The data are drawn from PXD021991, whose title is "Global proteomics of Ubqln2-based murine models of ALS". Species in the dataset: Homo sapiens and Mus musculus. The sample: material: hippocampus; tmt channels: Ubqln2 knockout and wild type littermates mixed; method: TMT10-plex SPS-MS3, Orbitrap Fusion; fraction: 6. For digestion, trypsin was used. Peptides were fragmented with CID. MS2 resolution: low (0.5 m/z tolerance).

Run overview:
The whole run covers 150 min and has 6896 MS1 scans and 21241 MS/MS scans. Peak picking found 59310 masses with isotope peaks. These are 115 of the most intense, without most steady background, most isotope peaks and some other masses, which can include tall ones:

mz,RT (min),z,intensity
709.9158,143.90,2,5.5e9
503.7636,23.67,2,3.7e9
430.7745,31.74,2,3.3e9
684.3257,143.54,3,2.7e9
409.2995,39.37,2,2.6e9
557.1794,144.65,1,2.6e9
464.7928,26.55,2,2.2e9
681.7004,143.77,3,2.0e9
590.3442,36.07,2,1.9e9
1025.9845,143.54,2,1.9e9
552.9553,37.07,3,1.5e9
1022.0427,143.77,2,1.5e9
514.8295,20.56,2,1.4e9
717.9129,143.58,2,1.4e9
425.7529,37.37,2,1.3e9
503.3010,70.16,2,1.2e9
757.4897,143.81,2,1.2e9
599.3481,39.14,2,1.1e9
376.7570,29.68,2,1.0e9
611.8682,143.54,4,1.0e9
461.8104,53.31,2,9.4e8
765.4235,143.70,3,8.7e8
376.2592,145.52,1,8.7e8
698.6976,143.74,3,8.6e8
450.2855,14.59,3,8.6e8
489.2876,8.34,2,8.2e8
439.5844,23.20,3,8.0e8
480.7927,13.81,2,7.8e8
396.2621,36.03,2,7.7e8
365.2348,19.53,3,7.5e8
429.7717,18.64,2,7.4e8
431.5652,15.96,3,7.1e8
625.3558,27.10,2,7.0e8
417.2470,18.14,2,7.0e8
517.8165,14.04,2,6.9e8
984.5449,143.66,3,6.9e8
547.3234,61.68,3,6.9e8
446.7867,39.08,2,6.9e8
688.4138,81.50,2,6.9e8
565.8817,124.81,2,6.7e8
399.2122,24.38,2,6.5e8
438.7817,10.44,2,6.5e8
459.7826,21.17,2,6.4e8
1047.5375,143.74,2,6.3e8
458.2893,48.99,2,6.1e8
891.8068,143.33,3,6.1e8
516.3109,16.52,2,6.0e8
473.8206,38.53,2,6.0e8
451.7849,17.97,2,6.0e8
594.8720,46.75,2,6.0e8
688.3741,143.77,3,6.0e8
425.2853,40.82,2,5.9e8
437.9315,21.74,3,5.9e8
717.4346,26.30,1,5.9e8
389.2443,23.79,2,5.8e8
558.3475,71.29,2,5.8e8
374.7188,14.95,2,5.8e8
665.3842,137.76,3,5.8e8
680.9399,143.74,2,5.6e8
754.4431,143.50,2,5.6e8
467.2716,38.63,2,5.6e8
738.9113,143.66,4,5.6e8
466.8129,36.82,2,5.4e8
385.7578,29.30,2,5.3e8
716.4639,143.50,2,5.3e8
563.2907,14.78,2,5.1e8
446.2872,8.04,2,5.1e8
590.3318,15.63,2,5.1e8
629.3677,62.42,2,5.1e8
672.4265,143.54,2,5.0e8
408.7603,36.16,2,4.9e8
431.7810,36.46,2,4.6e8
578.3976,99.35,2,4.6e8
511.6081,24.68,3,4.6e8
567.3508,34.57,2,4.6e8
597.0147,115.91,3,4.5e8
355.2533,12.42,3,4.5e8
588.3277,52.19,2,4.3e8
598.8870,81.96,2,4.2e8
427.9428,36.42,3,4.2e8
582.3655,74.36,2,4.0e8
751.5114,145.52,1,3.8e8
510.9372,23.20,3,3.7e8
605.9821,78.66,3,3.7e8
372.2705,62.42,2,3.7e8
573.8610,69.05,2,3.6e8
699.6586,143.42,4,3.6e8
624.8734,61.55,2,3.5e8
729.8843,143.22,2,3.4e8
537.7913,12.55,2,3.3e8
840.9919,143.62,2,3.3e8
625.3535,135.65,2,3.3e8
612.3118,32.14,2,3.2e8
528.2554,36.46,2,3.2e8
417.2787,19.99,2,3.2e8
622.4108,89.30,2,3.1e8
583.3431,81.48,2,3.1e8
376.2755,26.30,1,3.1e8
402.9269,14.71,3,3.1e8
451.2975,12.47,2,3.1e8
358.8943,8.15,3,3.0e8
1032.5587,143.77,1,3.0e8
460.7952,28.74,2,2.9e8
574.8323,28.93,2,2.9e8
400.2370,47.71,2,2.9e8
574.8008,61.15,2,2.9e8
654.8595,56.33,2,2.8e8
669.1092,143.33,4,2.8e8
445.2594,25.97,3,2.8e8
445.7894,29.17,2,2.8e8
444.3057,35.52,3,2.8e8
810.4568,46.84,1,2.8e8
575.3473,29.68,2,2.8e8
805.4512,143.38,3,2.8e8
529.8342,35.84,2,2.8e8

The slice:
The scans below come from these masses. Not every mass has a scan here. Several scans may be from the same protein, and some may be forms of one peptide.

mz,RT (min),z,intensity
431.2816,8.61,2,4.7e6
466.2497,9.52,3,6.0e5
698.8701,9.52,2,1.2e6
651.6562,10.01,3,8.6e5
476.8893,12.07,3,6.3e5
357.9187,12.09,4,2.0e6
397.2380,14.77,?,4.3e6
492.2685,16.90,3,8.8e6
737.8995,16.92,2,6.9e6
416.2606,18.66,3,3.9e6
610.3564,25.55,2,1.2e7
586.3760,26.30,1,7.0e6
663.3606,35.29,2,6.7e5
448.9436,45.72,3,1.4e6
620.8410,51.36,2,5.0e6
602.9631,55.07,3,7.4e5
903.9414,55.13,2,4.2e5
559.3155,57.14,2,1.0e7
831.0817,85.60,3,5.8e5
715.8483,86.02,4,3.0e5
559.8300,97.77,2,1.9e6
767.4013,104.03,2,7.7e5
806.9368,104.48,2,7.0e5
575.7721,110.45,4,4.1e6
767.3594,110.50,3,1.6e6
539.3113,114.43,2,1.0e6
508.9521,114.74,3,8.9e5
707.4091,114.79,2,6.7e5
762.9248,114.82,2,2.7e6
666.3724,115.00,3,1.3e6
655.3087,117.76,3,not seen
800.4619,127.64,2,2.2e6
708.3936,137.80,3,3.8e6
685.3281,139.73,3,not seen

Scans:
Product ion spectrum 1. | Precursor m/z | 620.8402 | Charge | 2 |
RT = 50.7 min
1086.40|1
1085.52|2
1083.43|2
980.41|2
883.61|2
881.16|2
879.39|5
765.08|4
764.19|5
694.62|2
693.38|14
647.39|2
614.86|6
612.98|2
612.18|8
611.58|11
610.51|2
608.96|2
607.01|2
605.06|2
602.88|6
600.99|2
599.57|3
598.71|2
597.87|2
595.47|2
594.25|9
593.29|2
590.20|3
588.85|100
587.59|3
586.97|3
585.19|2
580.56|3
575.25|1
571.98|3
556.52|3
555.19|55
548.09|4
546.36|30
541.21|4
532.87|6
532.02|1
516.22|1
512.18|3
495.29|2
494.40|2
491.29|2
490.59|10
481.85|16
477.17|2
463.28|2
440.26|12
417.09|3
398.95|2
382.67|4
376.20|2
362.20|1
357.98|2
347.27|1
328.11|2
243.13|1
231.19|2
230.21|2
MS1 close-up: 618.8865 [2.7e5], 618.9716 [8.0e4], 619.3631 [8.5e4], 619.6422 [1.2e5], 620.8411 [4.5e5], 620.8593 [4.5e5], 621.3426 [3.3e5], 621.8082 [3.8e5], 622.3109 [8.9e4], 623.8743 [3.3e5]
First choice: (+229.16)-QHVVADTEL (confidence 0.99)
Annotated peaks:
b8²⁺ 555.19
b8-H2O²⁺ 546.36
b7-H2O²⁺ 481.85
b4 693.38
b6²⁺ 440.26
prec-H2O²⁺ 611.58
b7²⁺ 490.59
b3 594.25
b6 879.39
b5²⁺ 382.67
y5 548.09
b7 980.41

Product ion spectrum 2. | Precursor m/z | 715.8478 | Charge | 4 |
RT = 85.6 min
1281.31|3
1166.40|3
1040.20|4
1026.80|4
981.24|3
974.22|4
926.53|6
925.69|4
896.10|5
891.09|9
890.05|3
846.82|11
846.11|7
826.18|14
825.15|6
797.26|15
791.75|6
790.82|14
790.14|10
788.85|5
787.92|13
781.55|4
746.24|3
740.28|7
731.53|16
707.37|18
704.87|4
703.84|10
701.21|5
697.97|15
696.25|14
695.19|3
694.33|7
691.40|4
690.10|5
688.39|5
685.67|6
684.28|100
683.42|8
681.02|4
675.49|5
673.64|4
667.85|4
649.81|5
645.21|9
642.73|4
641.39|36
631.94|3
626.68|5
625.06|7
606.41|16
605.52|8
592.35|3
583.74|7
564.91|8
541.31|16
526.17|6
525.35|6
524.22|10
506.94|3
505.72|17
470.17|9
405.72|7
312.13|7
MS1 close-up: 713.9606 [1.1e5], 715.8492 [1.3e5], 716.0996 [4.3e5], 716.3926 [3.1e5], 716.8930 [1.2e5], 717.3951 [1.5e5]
First choice: (+229.16)-WQHEEAAEAPTLVEGSAEATPDHR (confidence 0.99)
Annotated peaks:
y20³⁺ 684.28
b9²⁺ or y19³⁺ 641.39
b6²⁺ 505.72
b7²⁺ 541.31
b11-H2O²⁺ 731.53
b12²⁺ 797.26
y15²⁺ 790.82
y6 696.25
y16²⁺ 826.18
b12-H2O²⁺ 787.92
b13²⁺ 846.82
y4 524.22
b5²⁺ 470.17
b4²⁺ 405.72
y2 312.13
y13²⁺ 691.40

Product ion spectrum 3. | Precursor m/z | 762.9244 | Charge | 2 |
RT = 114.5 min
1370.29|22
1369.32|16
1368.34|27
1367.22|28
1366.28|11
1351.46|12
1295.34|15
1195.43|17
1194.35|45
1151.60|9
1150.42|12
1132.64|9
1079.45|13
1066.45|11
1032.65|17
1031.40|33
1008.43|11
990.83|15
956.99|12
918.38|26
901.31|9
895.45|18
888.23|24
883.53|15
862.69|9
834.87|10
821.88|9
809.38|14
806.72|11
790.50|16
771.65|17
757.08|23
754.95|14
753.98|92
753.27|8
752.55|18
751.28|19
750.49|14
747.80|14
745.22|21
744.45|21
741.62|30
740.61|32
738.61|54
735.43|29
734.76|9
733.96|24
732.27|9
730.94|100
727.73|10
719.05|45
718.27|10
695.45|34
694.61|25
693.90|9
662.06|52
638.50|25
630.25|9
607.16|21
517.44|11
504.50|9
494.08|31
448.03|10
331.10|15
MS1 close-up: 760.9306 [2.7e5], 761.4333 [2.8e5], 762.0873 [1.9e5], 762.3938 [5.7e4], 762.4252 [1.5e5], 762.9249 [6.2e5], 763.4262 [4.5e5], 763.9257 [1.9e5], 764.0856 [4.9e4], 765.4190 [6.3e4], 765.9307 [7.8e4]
First choice: (+229.16)-TYIQC(+57.02)IAAISR (confidence 0.99)
Annotated peaks:
prec-H2O²⁺ 753.98
y10 1194.35
y9 1031.40
b2 494.08
b4 735.43
y8 918.38
b3 607.16
b5 895.45
y10 13C 1195.43
y7 790.50
b1 331.10
b7 1079.45
b8 1150.42
b6 1008.43
b4-NH3 718.27
y6 630.25
b8 13C 1151.60
y8-NH3 901.31

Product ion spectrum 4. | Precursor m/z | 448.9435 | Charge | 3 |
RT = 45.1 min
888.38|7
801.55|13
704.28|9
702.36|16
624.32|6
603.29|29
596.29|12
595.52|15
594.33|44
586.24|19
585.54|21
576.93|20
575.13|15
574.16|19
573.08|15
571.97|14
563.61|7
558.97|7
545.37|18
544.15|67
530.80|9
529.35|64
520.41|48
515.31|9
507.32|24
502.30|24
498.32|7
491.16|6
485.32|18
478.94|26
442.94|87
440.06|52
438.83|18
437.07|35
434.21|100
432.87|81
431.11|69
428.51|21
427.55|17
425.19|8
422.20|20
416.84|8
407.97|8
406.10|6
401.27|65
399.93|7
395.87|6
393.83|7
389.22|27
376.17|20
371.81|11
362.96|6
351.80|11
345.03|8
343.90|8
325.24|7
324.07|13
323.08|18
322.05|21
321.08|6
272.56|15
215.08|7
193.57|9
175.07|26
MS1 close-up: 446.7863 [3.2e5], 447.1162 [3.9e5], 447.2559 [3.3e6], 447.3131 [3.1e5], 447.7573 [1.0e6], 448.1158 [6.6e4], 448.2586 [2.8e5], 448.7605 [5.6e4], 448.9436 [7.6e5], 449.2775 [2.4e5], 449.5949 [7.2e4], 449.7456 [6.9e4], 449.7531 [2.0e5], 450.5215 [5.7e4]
First choice: (+229.16)-RAPSTTLTLR (confidence 0.95)
Annotated peaks:
prec-H2O³⁺ 442.94
b8²⁺ 529.35
b8-H2O²⁺ 520.41
y5 603.29
y3 389.22
y1 175.07
b7²⁺ 478.94
y4 502.30
b6²⁺ 422.20
b9-H2O²⁺ 576.93
b9²⁺ or y5-NH3 586.24
y4-NH3 485.32
b5²⁺ 371.81
y6 704.28
b1²⁺ 193.57
y8 888.38
b4-NH3 624.32
b4²⁺ 321.08

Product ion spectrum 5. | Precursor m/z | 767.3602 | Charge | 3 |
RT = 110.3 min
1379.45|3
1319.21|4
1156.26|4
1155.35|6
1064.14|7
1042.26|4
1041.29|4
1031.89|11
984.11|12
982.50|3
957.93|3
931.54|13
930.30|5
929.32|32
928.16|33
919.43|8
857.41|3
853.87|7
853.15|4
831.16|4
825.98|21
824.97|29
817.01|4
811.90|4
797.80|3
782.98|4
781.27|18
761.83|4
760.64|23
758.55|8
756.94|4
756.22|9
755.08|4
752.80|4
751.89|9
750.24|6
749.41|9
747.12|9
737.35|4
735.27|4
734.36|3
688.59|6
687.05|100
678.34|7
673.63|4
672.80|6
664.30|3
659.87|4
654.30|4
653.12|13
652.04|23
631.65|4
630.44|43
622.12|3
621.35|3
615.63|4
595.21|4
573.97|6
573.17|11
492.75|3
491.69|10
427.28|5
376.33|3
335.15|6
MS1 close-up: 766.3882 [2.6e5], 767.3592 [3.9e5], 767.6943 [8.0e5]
First choice: (+229.16)-THNSALEYNIFEGMEC(+57.02)R (confidence 0.99)
Annotated peaks:
b10²⁺ 687.05
b9²⁺ 630.44
y7 928.16
b12²⁺ 824.97
y5 652.04
b11²⁺ 760.64
y6 781.27
y5 13C 653.12
b8²⁺ 573.17
b7²⁺ 491.69
b14²⁺ 919.43
y9 1155.35
b6²⁺ 427.28
y9 13C 1156.26
y10²⁺ 659.87
y4 595.21
y8 1041.29
b7 982.50

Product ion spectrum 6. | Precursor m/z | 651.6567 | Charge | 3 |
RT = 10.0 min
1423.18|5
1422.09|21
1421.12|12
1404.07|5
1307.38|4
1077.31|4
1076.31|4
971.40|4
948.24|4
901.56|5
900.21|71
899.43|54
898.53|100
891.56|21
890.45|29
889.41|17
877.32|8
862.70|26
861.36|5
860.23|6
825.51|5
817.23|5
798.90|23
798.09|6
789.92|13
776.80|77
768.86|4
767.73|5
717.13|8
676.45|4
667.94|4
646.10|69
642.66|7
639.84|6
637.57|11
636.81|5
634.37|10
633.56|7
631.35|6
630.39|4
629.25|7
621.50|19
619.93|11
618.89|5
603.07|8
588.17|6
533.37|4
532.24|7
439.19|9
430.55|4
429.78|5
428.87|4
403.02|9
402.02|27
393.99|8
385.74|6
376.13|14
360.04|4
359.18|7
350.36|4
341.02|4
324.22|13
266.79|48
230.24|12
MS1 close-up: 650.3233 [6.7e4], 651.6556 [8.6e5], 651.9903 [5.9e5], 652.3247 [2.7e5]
First choice: (+229.16)-GDSNNC(+57.02)AQTEDRK(+229.16) (confidence 0.99)
Annotated peaks:
y11²⁺ 776.80
y2²⁺ 266.79
b2 402.02
y1 376.13
y3²⁺ 324.22
b6²⁺ or y5²⁺ 439.19
b2 13C 403.02
b4 603.07
y5 877.32
b5 717.13
y3-H2O 629.25
y2 532.24
y8²⁺ 618.89
b7 948.24

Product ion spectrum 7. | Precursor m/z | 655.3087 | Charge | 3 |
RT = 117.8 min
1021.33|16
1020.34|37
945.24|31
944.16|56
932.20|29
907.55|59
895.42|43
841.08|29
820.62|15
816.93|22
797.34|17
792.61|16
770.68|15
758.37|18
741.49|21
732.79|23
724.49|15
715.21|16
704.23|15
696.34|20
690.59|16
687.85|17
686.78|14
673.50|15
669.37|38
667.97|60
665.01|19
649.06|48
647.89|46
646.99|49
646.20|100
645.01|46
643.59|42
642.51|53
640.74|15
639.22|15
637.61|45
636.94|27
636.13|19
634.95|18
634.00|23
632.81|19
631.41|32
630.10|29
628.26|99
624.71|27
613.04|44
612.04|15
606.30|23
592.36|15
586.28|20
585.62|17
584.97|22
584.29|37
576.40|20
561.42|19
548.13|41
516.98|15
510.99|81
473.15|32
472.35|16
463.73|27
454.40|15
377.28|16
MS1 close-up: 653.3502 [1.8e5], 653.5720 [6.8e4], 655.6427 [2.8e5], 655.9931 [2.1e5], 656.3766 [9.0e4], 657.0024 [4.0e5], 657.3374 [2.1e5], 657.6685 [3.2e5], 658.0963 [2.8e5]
First choice: (+229.16)-SALEYNIFEGM(+15.99)EC(+57.02)R (confidence 0.99)
Annotated peaks:
b7²⁺ 510.99
y5 or y10²⁺ 667.97
y7 944.16
b13²⁺ 895.42
b8²⁺ 584.29
b7 1020.34
a3 or y7²⁺ 473.15
y7 13C 945.24
b4 630.10
y9²⁺ 586.28
b7 13C 1021.33

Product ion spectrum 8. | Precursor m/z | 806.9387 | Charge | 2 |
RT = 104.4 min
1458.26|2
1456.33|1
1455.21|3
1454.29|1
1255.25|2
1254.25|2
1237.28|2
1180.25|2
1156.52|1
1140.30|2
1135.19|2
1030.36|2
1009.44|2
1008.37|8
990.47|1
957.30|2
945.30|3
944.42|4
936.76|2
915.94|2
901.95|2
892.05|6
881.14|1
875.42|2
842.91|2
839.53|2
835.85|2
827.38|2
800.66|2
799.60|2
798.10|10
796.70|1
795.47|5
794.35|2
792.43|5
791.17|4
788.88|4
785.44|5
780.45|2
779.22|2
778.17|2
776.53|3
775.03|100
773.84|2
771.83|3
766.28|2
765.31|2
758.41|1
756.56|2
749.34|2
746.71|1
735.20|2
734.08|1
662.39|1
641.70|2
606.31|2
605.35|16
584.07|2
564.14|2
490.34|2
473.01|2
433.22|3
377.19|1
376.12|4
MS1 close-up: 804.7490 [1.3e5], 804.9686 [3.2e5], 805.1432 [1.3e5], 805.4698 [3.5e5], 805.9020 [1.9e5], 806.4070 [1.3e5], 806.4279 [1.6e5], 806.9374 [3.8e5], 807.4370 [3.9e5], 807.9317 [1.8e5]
First choice: (+229.16)-FIDGEM(+15.99)LEGK(+229.16) (confidence 0.65); else (+229.16)-FIDGEM(+15.99)IEGK(+229.16) (confidence 0.35)
I/L variants: identical fragment masses.
Annotated peaks for the leading candidate:
b3 605.35
prec-H2O²⁺ 798.10
y7 1008.37
y1 376.12
b5 791.17
y2 433.22
b8 1180.25
y7 13C 1009.44
b3 13C 606.31

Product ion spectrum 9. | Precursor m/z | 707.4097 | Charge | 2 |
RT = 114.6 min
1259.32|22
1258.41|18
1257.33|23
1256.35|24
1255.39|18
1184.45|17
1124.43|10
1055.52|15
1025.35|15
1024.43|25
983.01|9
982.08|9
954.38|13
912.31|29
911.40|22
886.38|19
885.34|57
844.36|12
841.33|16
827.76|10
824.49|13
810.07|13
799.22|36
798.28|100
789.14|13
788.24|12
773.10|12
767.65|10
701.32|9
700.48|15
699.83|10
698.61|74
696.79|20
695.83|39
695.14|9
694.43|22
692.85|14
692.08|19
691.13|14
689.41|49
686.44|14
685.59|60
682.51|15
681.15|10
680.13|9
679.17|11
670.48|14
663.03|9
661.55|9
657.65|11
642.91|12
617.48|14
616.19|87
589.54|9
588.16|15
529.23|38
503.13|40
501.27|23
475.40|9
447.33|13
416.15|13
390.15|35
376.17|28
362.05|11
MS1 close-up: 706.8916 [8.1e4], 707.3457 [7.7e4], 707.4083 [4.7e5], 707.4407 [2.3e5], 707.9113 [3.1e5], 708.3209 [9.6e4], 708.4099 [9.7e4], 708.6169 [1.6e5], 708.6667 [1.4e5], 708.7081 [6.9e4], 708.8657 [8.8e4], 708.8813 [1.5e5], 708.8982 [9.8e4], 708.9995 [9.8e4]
First choice: (+229.16)-C(+57.02)LLPQLTSPR (confidence 0.99)
Annotated peaks:
y7 798.28
b3 616.19
prec-H2O²⁺ 698.61
b2 503.13
y7 13C 799.22
b1 390.15
y9 1024.43
y8 911.40
b5 841.33
a3 588.16
y9 13C 1025.35
b7 1055.52
b6 954.38
a1 362.05
b8-H2O 1124.43

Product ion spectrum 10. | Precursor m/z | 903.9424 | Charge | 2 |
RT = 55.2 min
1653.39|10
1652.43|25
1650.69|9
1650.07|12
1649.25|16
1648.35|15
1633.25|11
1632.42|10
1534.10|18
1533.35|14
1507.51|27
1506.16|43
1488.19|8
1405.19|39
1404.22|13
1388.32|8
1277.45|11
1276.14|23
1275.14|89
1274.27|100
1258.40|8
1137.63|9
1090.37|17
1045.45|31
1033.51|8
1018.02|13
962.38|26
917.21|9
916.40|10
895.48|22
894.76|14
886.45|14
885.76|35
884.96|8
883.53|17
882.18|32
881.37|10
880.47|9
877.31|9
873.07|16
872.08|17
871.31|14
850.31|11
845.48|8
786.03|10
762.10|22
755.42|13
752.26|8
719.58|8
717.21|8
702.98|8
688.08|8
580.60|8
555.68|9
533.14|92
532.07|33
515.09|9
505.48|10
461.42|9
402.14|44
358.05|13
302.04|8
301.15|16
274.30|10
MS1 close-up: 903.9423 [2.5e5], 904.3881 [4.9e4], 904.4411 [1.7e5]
First choice: (+229.16)-ATMPSGAAETEEEVR (confidence 0.99)
Annotated peaks:
y12 1274.27
b3 533.14
y12 13C 1275.14
b2 402.14
y13 1405.19
y4 532.07
b9 1045.45
y8 962.38
y6 762.10
y10 1090.37
b1 301.15
prec-H2O²⁺ 894.76
b8 916.40
y2 274.30
b3-H2O or y4-NH3 515.09
b7 845.48
b5 717.21
y9 1033.51

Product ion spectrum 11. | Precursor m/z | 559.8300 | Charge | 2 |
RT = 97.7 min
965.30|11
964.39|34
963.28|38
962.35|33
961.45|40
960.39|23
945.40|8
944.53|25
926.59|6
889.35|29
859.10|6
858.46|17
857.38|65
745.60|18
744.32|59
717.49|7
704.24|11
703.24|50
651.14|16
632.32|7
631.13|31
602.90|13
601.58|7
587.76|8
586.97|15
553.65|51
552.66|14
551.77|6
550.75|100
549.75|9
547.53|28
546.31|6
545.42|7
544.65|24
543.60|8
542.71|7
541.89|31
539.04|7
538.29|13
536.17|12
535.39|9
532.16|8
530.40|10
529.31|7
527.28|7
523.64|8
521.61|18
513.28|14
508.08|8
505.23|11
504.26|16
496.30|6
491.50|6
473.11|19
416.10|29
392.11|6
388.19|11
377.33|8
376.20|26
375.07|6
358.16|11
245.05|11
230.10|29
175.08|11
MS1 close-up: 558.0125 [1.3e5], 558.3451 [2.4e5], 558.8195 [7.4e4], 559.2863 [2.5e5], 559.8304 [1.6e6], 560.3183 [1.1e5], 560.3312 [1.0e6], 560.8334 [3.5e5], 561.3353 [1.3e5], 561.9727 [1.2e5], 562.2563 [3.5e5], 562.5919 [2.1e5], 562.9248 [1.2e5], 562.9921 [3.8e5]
First choice: (+229.16)-WGSALLSR (confidence 0.95)
Annotated peaks:
prec-H2O²⁺ 550.75
b6 857.38
b5 744.32
y7 703.24
b4 631.13
b1 416.10
b7 944.53
b2 473.11
b6 13C 858.46
y2-NH3 or y4²⁺ 245.05
y1 175.08
a1 388.19
y7 13C 704.24
a3 532.16
b7 13C 945.40
b4 13C 632.32
y3 375.07

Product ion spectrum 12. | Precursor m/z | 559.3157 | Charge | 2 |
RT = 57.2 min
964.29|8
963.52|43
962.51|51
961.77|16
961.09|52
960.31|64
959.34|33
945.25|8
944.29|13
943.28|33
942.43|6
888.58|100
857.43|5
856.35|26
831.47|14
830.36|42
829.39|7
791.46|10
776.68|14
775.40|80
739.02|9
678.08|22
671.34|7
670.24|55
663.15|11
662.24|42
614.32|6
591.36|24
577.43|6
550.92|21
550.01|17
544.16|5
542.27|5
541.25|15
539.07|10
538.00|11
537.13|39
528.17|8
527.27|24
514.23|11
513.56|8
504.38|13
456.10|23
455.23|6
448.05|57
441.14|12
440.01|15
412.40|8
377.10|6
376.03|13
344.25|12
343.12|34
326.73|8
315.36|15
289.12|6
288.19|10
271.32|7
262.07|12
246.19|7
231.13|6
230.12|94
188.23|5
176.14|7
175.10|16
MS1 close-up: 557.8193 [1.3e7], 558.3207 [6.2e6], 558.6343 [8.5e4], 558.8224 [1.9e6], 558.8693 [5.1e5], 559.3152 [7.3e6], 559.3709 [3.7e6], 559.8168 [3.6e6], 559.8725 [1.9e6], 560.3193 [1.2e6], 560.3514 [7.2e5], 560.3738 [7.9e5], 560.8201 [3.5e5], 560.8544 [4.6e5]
First choice: (+229.16)-PLTEC(+57.02)IR (confidence 0.75)
Annotated peaks:
y3 448.05
b4 670.24
b5 830.36
b6 943.28
y5 678.08
prec-H2O²⁺ 550.01
y1 175.10
b3 541.25
b2 440.01
b5 13C 831.47
b6 13C 944.29
y6 791.46
y2 288.19
b4 13C 671.34
b3 13C 542.27

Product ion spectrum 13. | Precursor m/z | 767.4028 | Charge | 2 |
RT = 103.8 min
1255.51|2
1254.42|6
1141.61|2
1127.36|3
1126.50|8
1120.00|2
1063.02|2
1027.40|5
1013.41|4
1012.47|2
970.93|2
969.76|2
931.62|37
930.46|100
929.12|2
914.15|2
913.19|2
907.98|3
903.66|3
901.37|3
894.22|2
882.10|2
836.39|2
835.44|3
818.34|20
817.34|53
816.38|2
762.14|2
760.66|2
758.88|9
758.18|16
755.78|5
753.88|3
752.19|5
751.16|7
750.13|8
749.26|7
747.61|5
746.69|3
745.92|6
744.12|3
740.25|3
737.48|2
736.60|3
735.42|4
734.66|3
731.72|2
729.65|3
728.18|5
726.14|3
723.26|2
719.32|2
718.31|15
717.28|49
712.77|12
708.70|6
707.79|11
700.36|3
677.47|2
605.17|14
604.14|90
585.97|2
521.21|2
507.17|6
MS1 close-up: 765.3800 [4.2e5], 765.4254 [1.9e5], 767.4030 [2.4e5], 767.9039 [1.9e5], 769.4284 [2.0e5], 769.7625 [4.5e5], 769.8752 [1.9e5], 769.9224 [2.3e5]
First choice: (+229.16)-YNPNVLPVQC(+57.02)T (confidence 0.99)
Annotated peaks:
y8 or b6 930.46
y5 604.14
b5 817.34
y6 717.28
b5 13C 818.34
prec-H2O²⁺ 758.18
b4 718.31
y5 13C 605.17
b8 1126.50
b8 13C 1127.36
b4 13C 719.32
y7 816.38

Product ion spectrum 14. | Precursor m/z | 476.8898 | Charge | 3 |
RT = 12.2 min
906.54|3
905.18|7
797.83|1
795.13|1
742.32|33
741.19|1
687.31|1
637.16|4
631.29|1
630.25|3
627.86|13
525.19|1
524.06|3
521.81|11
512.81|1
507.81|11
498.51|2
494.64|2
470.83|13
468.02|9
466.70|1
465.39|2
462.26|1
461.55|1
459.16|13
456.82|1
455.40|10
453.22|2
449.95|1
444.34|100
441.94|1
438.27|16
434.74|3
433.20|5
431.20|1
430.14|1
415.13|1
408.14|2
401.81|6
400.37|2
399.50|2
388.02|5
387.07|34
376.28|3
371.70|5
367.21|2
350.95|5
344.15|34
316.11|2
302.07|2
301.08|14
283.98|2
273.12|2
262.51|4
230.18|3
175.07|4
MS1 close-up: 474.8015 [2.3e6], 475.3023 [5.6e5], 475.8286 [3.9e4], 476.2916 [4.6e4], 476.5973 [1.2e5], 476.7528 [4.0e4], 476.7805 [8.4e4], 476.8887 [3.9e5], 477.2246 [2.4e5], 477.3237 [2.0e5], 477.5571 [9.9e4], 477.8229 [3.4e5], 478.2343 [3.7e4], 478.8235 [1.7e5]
First choice: (+229.16)-HMEDYHPDR (confidence 0.99)
Annotated peaks:
b5-H2O²⁺ 444.34
y3 387.07
y5²⁺ 344.15
b4 742.32
b8²⁺ 627.86
prec-H2O³⁺ 470.83
b6²⁺ 521.81
b5 905.18
y6²⁺ 401.81
b4²⁺ 371.70
y3 13C 388.02
y1 175.07
y4 524.06
b1 367.21
y4 13C 525.19

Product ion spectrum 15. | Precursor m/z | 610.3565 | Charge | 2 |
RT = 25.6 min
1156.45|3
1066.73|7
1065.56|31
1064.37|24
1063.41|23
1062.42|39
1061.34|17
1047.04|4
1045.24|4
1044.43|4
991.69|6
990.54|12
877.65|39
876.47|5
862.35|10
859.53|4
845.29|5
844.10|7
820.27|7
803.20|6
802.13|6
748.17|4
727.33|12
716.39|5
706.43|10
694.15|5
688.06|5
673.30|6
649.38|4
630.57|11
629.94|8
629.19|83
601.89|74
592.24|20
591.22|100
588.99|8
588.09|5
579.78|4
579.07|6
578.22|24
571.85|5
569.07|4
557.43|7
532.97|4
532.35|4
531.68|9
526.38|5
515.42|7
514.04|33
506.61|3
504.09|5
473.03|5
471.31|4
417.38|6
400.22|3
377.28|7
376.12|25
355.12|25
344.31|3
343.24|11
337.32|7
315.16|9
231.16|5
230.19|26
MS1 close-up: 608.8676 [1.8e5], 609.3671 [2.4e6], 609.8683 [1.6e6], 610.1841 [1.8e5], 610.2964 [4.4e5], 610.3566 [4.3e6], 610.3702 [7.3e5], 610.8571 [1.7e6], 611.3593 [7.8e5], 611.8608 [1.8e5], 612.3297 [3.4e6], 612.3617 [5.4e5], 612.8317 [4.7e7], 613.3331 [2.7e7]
First choice: (+229.16)-LGNDSQK(+229.16) (confidence 0.99)
Annotated peaks:
y3 591.22
b4 629.19
y6 877.65
b3 514.04
y1 376.12
y3 13C 592.24
b1 343.24
y4 706.43
a1 315.16
y5 820.27
y1 13C 377.28
y2 504.09
b5 716.39
b2 400.22

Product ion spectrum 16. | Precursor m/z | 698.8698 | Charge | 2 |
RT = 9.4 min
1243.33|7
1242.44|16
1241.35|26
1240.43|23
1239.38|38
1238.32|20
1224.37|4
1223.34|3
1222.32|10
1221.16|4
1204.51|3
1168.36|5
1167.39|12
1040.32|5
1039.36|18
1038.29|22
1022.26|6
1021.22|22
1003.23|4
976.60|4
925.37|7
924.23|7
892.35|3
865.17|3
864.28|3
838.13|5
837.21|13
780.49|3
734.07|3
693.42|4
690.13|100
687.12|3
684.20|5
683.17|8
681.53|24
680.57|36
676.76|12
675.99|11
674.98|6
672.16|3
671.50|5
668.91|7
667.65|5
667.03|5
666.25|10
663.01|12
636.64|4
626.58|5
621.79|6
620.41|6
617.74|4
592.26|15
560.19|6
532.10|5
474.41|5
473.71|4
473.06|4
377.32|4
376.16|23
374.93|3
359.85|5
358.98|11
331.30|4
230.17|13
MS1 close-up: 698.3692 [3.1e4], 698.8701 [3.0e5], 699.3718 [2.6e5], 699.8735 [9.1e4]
First choice: (+229.16)-ENSGSTSEK(+229.16) (confidence 0.99)
Annotated peaks:
prec-H2O²⁺ 690.13
y1 376.16
b8 1021.22
y8 1038.29
y8 13C 1039.36
y3 592.26
y6 837.21
b1 358.98
y7 924.23
b8 13C 1022.26
b3 560.19
a3 532.10
y6 13C 838.13
b8-H2O 1003.23
b2 473.06
y1 13C 377.32
a7 864.28
b5-NH3 687.12
b7 892.35

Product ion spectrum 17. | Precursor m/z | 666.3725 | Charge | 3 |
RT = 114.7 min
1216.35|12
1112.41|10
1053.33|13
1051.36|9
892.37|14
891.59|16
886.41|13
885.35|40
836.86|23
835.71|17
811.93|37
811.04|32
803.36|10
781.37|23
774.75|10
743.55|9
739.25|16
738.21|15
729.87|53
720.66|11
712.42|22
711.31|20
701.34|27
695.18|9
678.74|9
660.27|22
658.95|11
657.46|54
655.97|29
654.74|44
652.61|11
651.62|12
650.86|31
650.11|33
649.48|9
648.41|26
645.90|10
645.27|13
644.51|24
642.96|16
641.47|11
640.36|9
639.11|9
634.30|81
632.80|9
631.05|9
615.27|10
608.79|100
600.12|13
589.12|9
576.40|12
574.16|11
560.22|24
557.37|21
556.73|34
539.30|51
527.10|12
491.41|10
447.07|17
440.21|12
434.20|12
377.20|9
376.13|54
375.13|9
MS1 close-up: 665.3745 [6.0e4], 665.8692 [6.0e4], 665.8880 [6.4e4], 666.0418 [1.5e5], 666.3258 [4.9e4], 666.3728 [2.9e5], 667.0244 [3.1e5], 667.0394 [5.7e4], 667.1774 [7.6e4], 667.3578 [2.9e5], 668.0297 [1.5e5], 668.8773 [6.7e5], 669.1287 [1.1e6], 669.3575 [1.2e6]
First choice: (+229.16)-ISPAGTEPAYIEYK(+229.16) (confidence 0.75)
Annotated peaks:
b10²⁺ 608.79
y1 376.13
b12²⁺ 729.87
y2 539.30
b7 885.35
y7²⁺ 556.73
b13²⁺ 811.04
y4 781.37
b7 13C 886.41
b9 1053.33
b10 1216.35
b3 or b9²⁺ 527.10
y7 1112.41
y1 13C 377.20

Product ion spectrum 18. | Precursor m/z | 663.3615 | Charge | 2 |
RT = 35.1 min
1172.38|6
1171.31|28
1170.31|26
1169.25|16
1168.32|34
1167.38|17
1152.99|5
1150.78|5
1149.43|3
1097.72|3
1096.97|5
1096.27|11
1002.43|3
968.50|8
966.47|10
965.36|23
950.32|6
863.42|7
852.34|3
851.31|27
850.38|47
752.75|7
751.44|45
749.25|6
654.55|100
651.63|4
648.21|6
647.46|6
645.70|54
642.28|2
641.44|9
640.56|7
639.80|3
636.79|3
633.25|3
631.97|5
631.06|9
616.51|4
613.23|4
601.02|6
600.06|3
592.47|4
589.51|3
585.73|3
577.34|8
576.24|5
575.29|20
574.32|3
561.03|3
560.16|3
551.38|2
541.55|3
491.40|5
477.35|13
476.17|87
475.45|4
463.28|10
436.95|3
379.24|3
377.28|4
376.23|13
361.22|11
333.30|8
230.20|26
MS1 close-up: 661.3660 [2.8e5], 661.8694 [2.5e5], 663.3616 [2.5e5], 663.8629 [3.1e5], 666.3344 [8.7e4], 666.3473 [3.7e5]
First choice: (+229.16)-MDVSSNSK(+229.16) (confidence 0.99)
Annotated peaks:
prec-H2O²⁺ 654.55
b2 476.17
y6 850.38
y5 751.44
y6 13C 851.31
y7 965.36
b3 575.29
y1 376.23
b2 13C 477.35
b1 361.22
y7 13C 966.47
y2 463.28
y3 577.34
b6 863.42
b5 749.25
b7 950.32
b3 13C 576.24
y1 13C 377.28

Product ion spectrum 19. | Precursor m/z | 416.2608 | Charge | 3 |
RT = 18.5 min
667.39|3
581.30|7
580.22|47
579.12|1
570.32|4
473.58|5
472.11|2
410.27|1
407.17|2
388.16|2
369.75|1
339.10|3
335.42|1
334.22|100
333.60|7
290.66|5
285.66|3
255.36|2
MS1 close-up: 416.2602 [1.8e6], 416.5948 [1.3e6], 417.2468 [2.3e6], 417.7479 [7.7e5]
First choice: (+229.16)-AHAAPPPK(+229.16) (confidence 0.99)
Annotated peaks:
y4²⁺ 334.22
b4 580.22
b4 13C 581.30
b4²⁺ 290.66
y3 570.32
b5²⁺ 339.10
y4 667.39
y3²⁺ 285.66

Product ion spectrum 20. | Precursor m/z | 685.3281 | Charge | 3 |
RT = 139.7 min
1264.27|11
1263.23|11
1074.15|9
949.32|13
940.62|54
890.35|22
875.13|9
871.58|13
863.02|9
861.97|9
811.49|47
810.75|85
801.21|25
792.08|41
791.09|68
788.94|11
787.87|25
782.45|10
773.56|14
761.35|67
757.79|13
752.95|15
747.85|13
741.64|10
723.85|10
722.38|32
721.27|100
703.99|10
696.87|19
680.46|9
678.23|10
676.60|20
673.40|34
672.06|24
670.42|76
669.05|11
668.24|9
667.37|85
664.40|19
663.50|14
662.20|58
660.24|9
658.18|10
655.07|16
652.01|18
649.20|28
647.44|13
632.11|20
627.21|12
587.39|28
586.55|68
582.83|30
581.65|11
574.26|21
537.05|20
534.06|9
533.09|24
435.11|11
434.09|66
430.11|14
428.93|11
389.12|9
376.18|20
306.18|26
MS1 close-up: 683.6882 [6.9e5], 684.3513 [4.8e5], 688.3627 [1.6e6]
First choice: (+229.16)-TGWFPADC(+57.02)VEEVQMR (confidence 0.99)
Annotated peaks:
b4 721.27
y11²⁺ 667.37
b12²⁺ 810.75
y6 791.09
b11²⁺ 761.35
y3 434.09
y5 662.20
b14²⁺ 940.62
y6 13C 792.08
b4 13C 722.38
b8²⁺ 582.83
y2 306.18
y4 533.09
y7 890.35
b3 or y9-H2O²⁺ 574.26
b9²⁺ 632.11
b10²⁺ 696.87
y3 13C 435.11
y4 13C 534.06
b13²⁺ 875.13

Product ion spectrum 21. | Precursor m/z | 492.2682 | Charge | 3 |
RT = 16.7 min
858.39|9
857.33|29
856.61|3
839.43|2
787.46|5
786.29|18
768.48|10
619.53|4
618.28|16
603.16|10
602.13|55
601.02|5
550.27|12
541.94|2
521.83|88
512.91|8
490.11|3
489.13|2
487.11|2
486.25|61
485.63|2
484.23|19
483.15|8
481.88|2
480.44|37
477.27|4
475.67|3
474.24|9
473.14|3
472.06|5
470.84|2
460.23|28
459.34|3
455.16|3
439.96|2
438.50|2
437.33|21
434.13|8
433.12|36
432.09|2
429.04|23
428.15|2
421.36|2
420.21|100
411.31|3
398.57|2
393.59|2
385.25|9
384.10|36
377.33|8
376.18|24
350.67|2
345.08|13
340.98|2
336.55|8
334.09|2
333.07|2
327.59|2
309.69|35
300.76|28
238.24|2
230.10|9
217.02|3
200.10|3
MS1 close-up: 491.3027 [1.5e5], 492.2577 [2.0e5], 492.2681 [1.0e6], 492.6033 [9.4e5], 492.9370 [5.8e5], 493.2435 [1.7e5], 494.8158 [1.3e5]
First choice: (+229.16)-NEEPSAQGGK(+229.16) (confidence 0.99)
Annotated peaks:
b6-H2O²⁺ 420.21
b8²⁺ 521.83
prec-H2O³⁺ 486.25
b3 602.13
y2 433.12
y4²⁺ 309.69
b6 857.33
y1 376.18
b6²⁺ 429.04
y7²⁺ 437.33
b7-H2O²⁺ 484.23
b5 786.29
y4 618.28
y5²⁺ 345.08
b9²⁺ 550.27
b3 13C 603.16
b6 13C 858.39
y1 13C 377.33
y2 13C 434.13
b5 13C 787.46
b2-H2O 455.16
y2²⁺ 217.02
b5²⁺ 393.59

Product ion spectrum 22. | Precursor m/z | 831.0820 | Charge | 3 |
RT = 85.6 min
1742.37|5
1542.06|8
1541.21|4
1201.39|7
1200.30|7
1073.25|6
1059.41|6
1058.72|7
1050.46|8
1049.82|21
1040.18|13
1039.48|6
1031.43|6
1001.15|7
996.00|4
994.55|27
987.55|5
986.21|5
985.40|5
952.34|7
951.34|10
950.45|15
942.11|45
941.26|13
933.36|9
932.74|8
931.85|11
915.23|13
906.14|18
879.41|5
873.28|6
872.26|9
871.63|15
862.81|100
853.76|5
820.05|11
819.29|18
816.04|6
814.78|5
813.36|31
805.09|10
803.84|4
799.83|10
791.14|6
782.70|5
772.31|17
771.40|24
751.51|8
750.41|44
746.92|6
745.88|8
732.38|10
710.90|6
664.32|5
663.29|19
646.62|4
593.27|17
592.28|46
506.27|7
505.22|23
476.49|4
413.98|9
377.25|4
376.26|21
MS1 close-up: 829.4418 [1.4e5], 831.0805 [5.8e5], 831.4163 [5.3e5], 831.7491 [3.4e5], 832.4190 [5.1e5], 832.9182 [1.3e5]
First choice: NWISENQEAQNQVTVSASEK(+229.16) (confidence 0.99)
Annotated peaks:
b15-H2O²⁺ 862.81
y3 592.28
y5 750.41
b14-H2O²⁺ 813.36
b13²⁺ 771.40
y2 505.22
y1 376.26
y4 663.29
b16-H2O²⁺ 906.14
y3 13C 593.27
b15²⁺ 871.63
y7 950.45
b16²⁺ 915.23
y15²⁺ 931.85
y5-H2O 732.38
y7 13C 951.34
y7-NH3 933.36
b7 872.26
y12²⁺ 745.88
y5 13C 751.51
y2 13C 506.27
b19²⁺ 1058.72
b7 13C 873.28
y17²⁺ 1039.48
y4 13C 664.32
y16²⁺ 996.00
y1 13C 377.25

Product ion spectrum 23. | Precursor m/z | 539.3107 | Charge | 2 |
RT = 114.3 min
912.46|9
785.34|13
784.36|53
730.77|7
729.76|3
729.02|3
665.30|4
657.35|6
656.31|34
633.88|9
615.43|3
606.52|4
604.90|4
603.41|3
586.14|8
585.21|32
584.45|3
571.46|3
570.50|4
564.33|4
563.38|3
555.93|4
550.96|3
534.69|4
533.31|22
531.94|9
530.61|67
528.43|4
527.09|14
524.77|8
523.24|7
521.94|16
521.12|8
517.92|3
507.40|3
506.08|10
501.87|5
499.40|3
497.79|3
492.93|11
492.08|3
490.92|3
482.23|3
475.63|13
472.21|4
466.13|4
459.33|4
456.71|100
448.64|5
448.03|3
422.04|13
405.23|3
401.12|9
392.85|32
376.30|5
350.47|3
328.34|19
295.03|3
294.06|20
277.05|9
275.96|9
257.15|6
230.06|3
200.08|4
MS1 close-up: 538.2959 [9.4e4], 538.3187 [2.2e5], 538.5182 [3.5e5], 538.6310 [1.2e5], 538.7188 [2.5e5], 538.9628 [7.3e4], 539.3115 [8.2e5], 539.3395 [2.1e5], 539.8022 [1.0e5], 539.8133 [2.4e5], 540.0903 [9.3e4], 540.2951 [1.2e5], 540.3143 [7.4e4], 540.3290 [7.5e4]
First choice: (+229.16)-ELLAQQF (confidence 0.98)
Annotated peaks:
prec-H2O²⁺ 530.61
b5 784.36
b4 656.31
b3 585.21
y2 294.06
y3 422.04
b5 13C 785.34
y2-NH3 277.05
y2-H2O 275.96
b6 912.46
b3 13C 586.14
b4 13C 657.35
b2 472.21

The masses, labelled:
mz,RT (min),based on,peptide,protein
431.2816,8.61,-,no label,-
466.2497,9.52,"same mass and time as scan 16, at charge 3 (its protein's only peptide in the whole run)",(+229.16)-ENSGSTSEK(+229.16),Slco1c1 (rests on one peptide)
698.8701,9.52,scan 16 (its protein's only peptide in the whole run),(+229.16)-ENSGSTSEK(+229.16),Slco1c1 (rests on one peptide)
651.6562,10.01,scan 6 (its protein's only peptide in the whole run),(+229.16)-GDSNNC(+57.02)AQTEDRK(+229.16),Rbfox1 (rests on one peptide)
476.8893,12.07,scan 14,(+229.16)-HMEDYHPDR,Arhgef7
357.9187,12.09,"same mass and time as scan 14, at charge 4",(+229.16)-HMEDYHPDR,Arhgef7
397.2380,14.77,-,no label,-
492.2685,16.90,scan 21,(+229.16)-NEEPSAQGGK(+229.16),Specc1
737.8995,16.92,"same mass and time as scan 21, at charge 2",(+229.16)-NEEPSAQGGK(+229.16),Specc1
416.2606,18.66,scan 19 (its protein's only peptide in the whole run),(+229.16)-AHAAPPPK(+229.16),Dact3 (rests on one peptide)
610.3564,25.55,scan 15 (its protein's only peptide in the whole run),(+229.16)-LGNDSQK(+229.16),Mocs3 (rests on one peptide)
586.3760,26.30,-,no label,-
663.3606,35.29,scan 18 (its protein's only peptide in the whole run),(+229.16)-MDVSSNSK(+229.16),Urgcp (rests on one peptide)
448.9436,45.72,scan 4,(+229.16)-RAPSTTLTLR,Shank3
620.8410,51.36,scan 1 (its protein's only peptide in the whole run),(+229.16)-QHVVADTEL,Cd34 (rests on one peptide)
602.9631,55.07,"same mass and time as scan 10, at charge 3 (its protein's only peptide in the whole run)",(+229.16)-ATMPSGAAETEEEVR,Arhgef28 (rests on one peptide)
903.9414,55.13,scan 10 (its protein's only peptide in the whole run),(+229.16)-ATMPSGAAETEEEVR,Arhgef28 (rests on one peptide)
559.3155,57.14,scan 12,(+229.16)-PLTEC(+57.02)IR (uncertain),-
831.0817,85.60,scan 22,NWISENQEAQNQVTVSASEK(+229.16),Pex5l
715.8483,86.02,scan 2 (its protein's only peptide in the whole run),(+229.16)-WQHEEAAEAPTLVEGSAEATPDHR,Drp2 (rests on one peptide)
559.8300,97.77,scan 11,(+229.16)-WGSALLSR,Pex5l
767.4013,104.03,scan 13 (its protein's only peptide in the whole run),(+229.16)-YNPNVLPVQC(+57.02)T,Atp1b1 (rests on one peptide)
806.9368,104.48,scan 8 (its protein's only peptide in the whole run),(+229.16)-FIDGEM(+15.99)LEGK(+229.16) (I or L uncertain),Setd7 (rests on one peptide)
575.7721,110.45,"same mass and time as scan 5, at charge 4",(+229.16)-THNSALEYNIFEGMEC(+57.02)R,Dpysl2
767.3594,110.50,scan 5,(+229.16)-THNSALEYNIFEGMEC(+57.02)R,Dpysl2
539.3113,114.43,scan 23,(+229.16)-ELLAQQF,Ap2a1
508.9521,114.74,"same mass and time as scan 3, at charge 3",(+229.16)-TYIQC(+57.02)IAAISR,Cand1
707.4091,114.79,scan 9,(+229.16)-C(+57.02)LLPQLTSPR,Cand1
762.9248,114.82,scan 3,(+229.16)-TYIQC(+57.02)IAAISR,Cand1
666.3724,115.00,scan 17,(+229.16)-ISPAGTEPAYIEYK(+229.16) (uncertain),"Dip2b, if the peptide is right"
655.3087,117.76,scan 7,(+229.16)-SALEYNIFEGM(+15.99)EC(+57.02)R,Dpysl2
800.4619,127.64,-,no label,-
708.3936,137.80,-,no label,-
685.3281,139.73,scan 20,(+229.16)-TGWFPADC(+57.02)VEEVQMR,Shank3

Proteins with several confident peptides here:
- Scans 3 and 9: 2 peptides of Cullin-associated NEDD8-dissociated protein 1 (Cand1, Q6ZQ38). These scans cover residues 179-188 and 233-243 of its 1230 residues.
- Scans 4 and 20: 2 peptides of SH3 and multiple ankyrin repeat domains protein 3 (Shank3, Q4ACU6). These scans cover residues 516-530 and 682-691 of its 1730 residues.
- Scans 5 and 7: 2 peptides of Dihydropyrimidinase-related protein 2 (Dpysl2, O08553). These scans cover residues 424-440 of its 572 residues.
- Scans 11 and 22: 2 peptides of PEX5-related protein (Pex5l, Q8C437). These scans cover residues 192-199 and 235-254 of its 567 residues.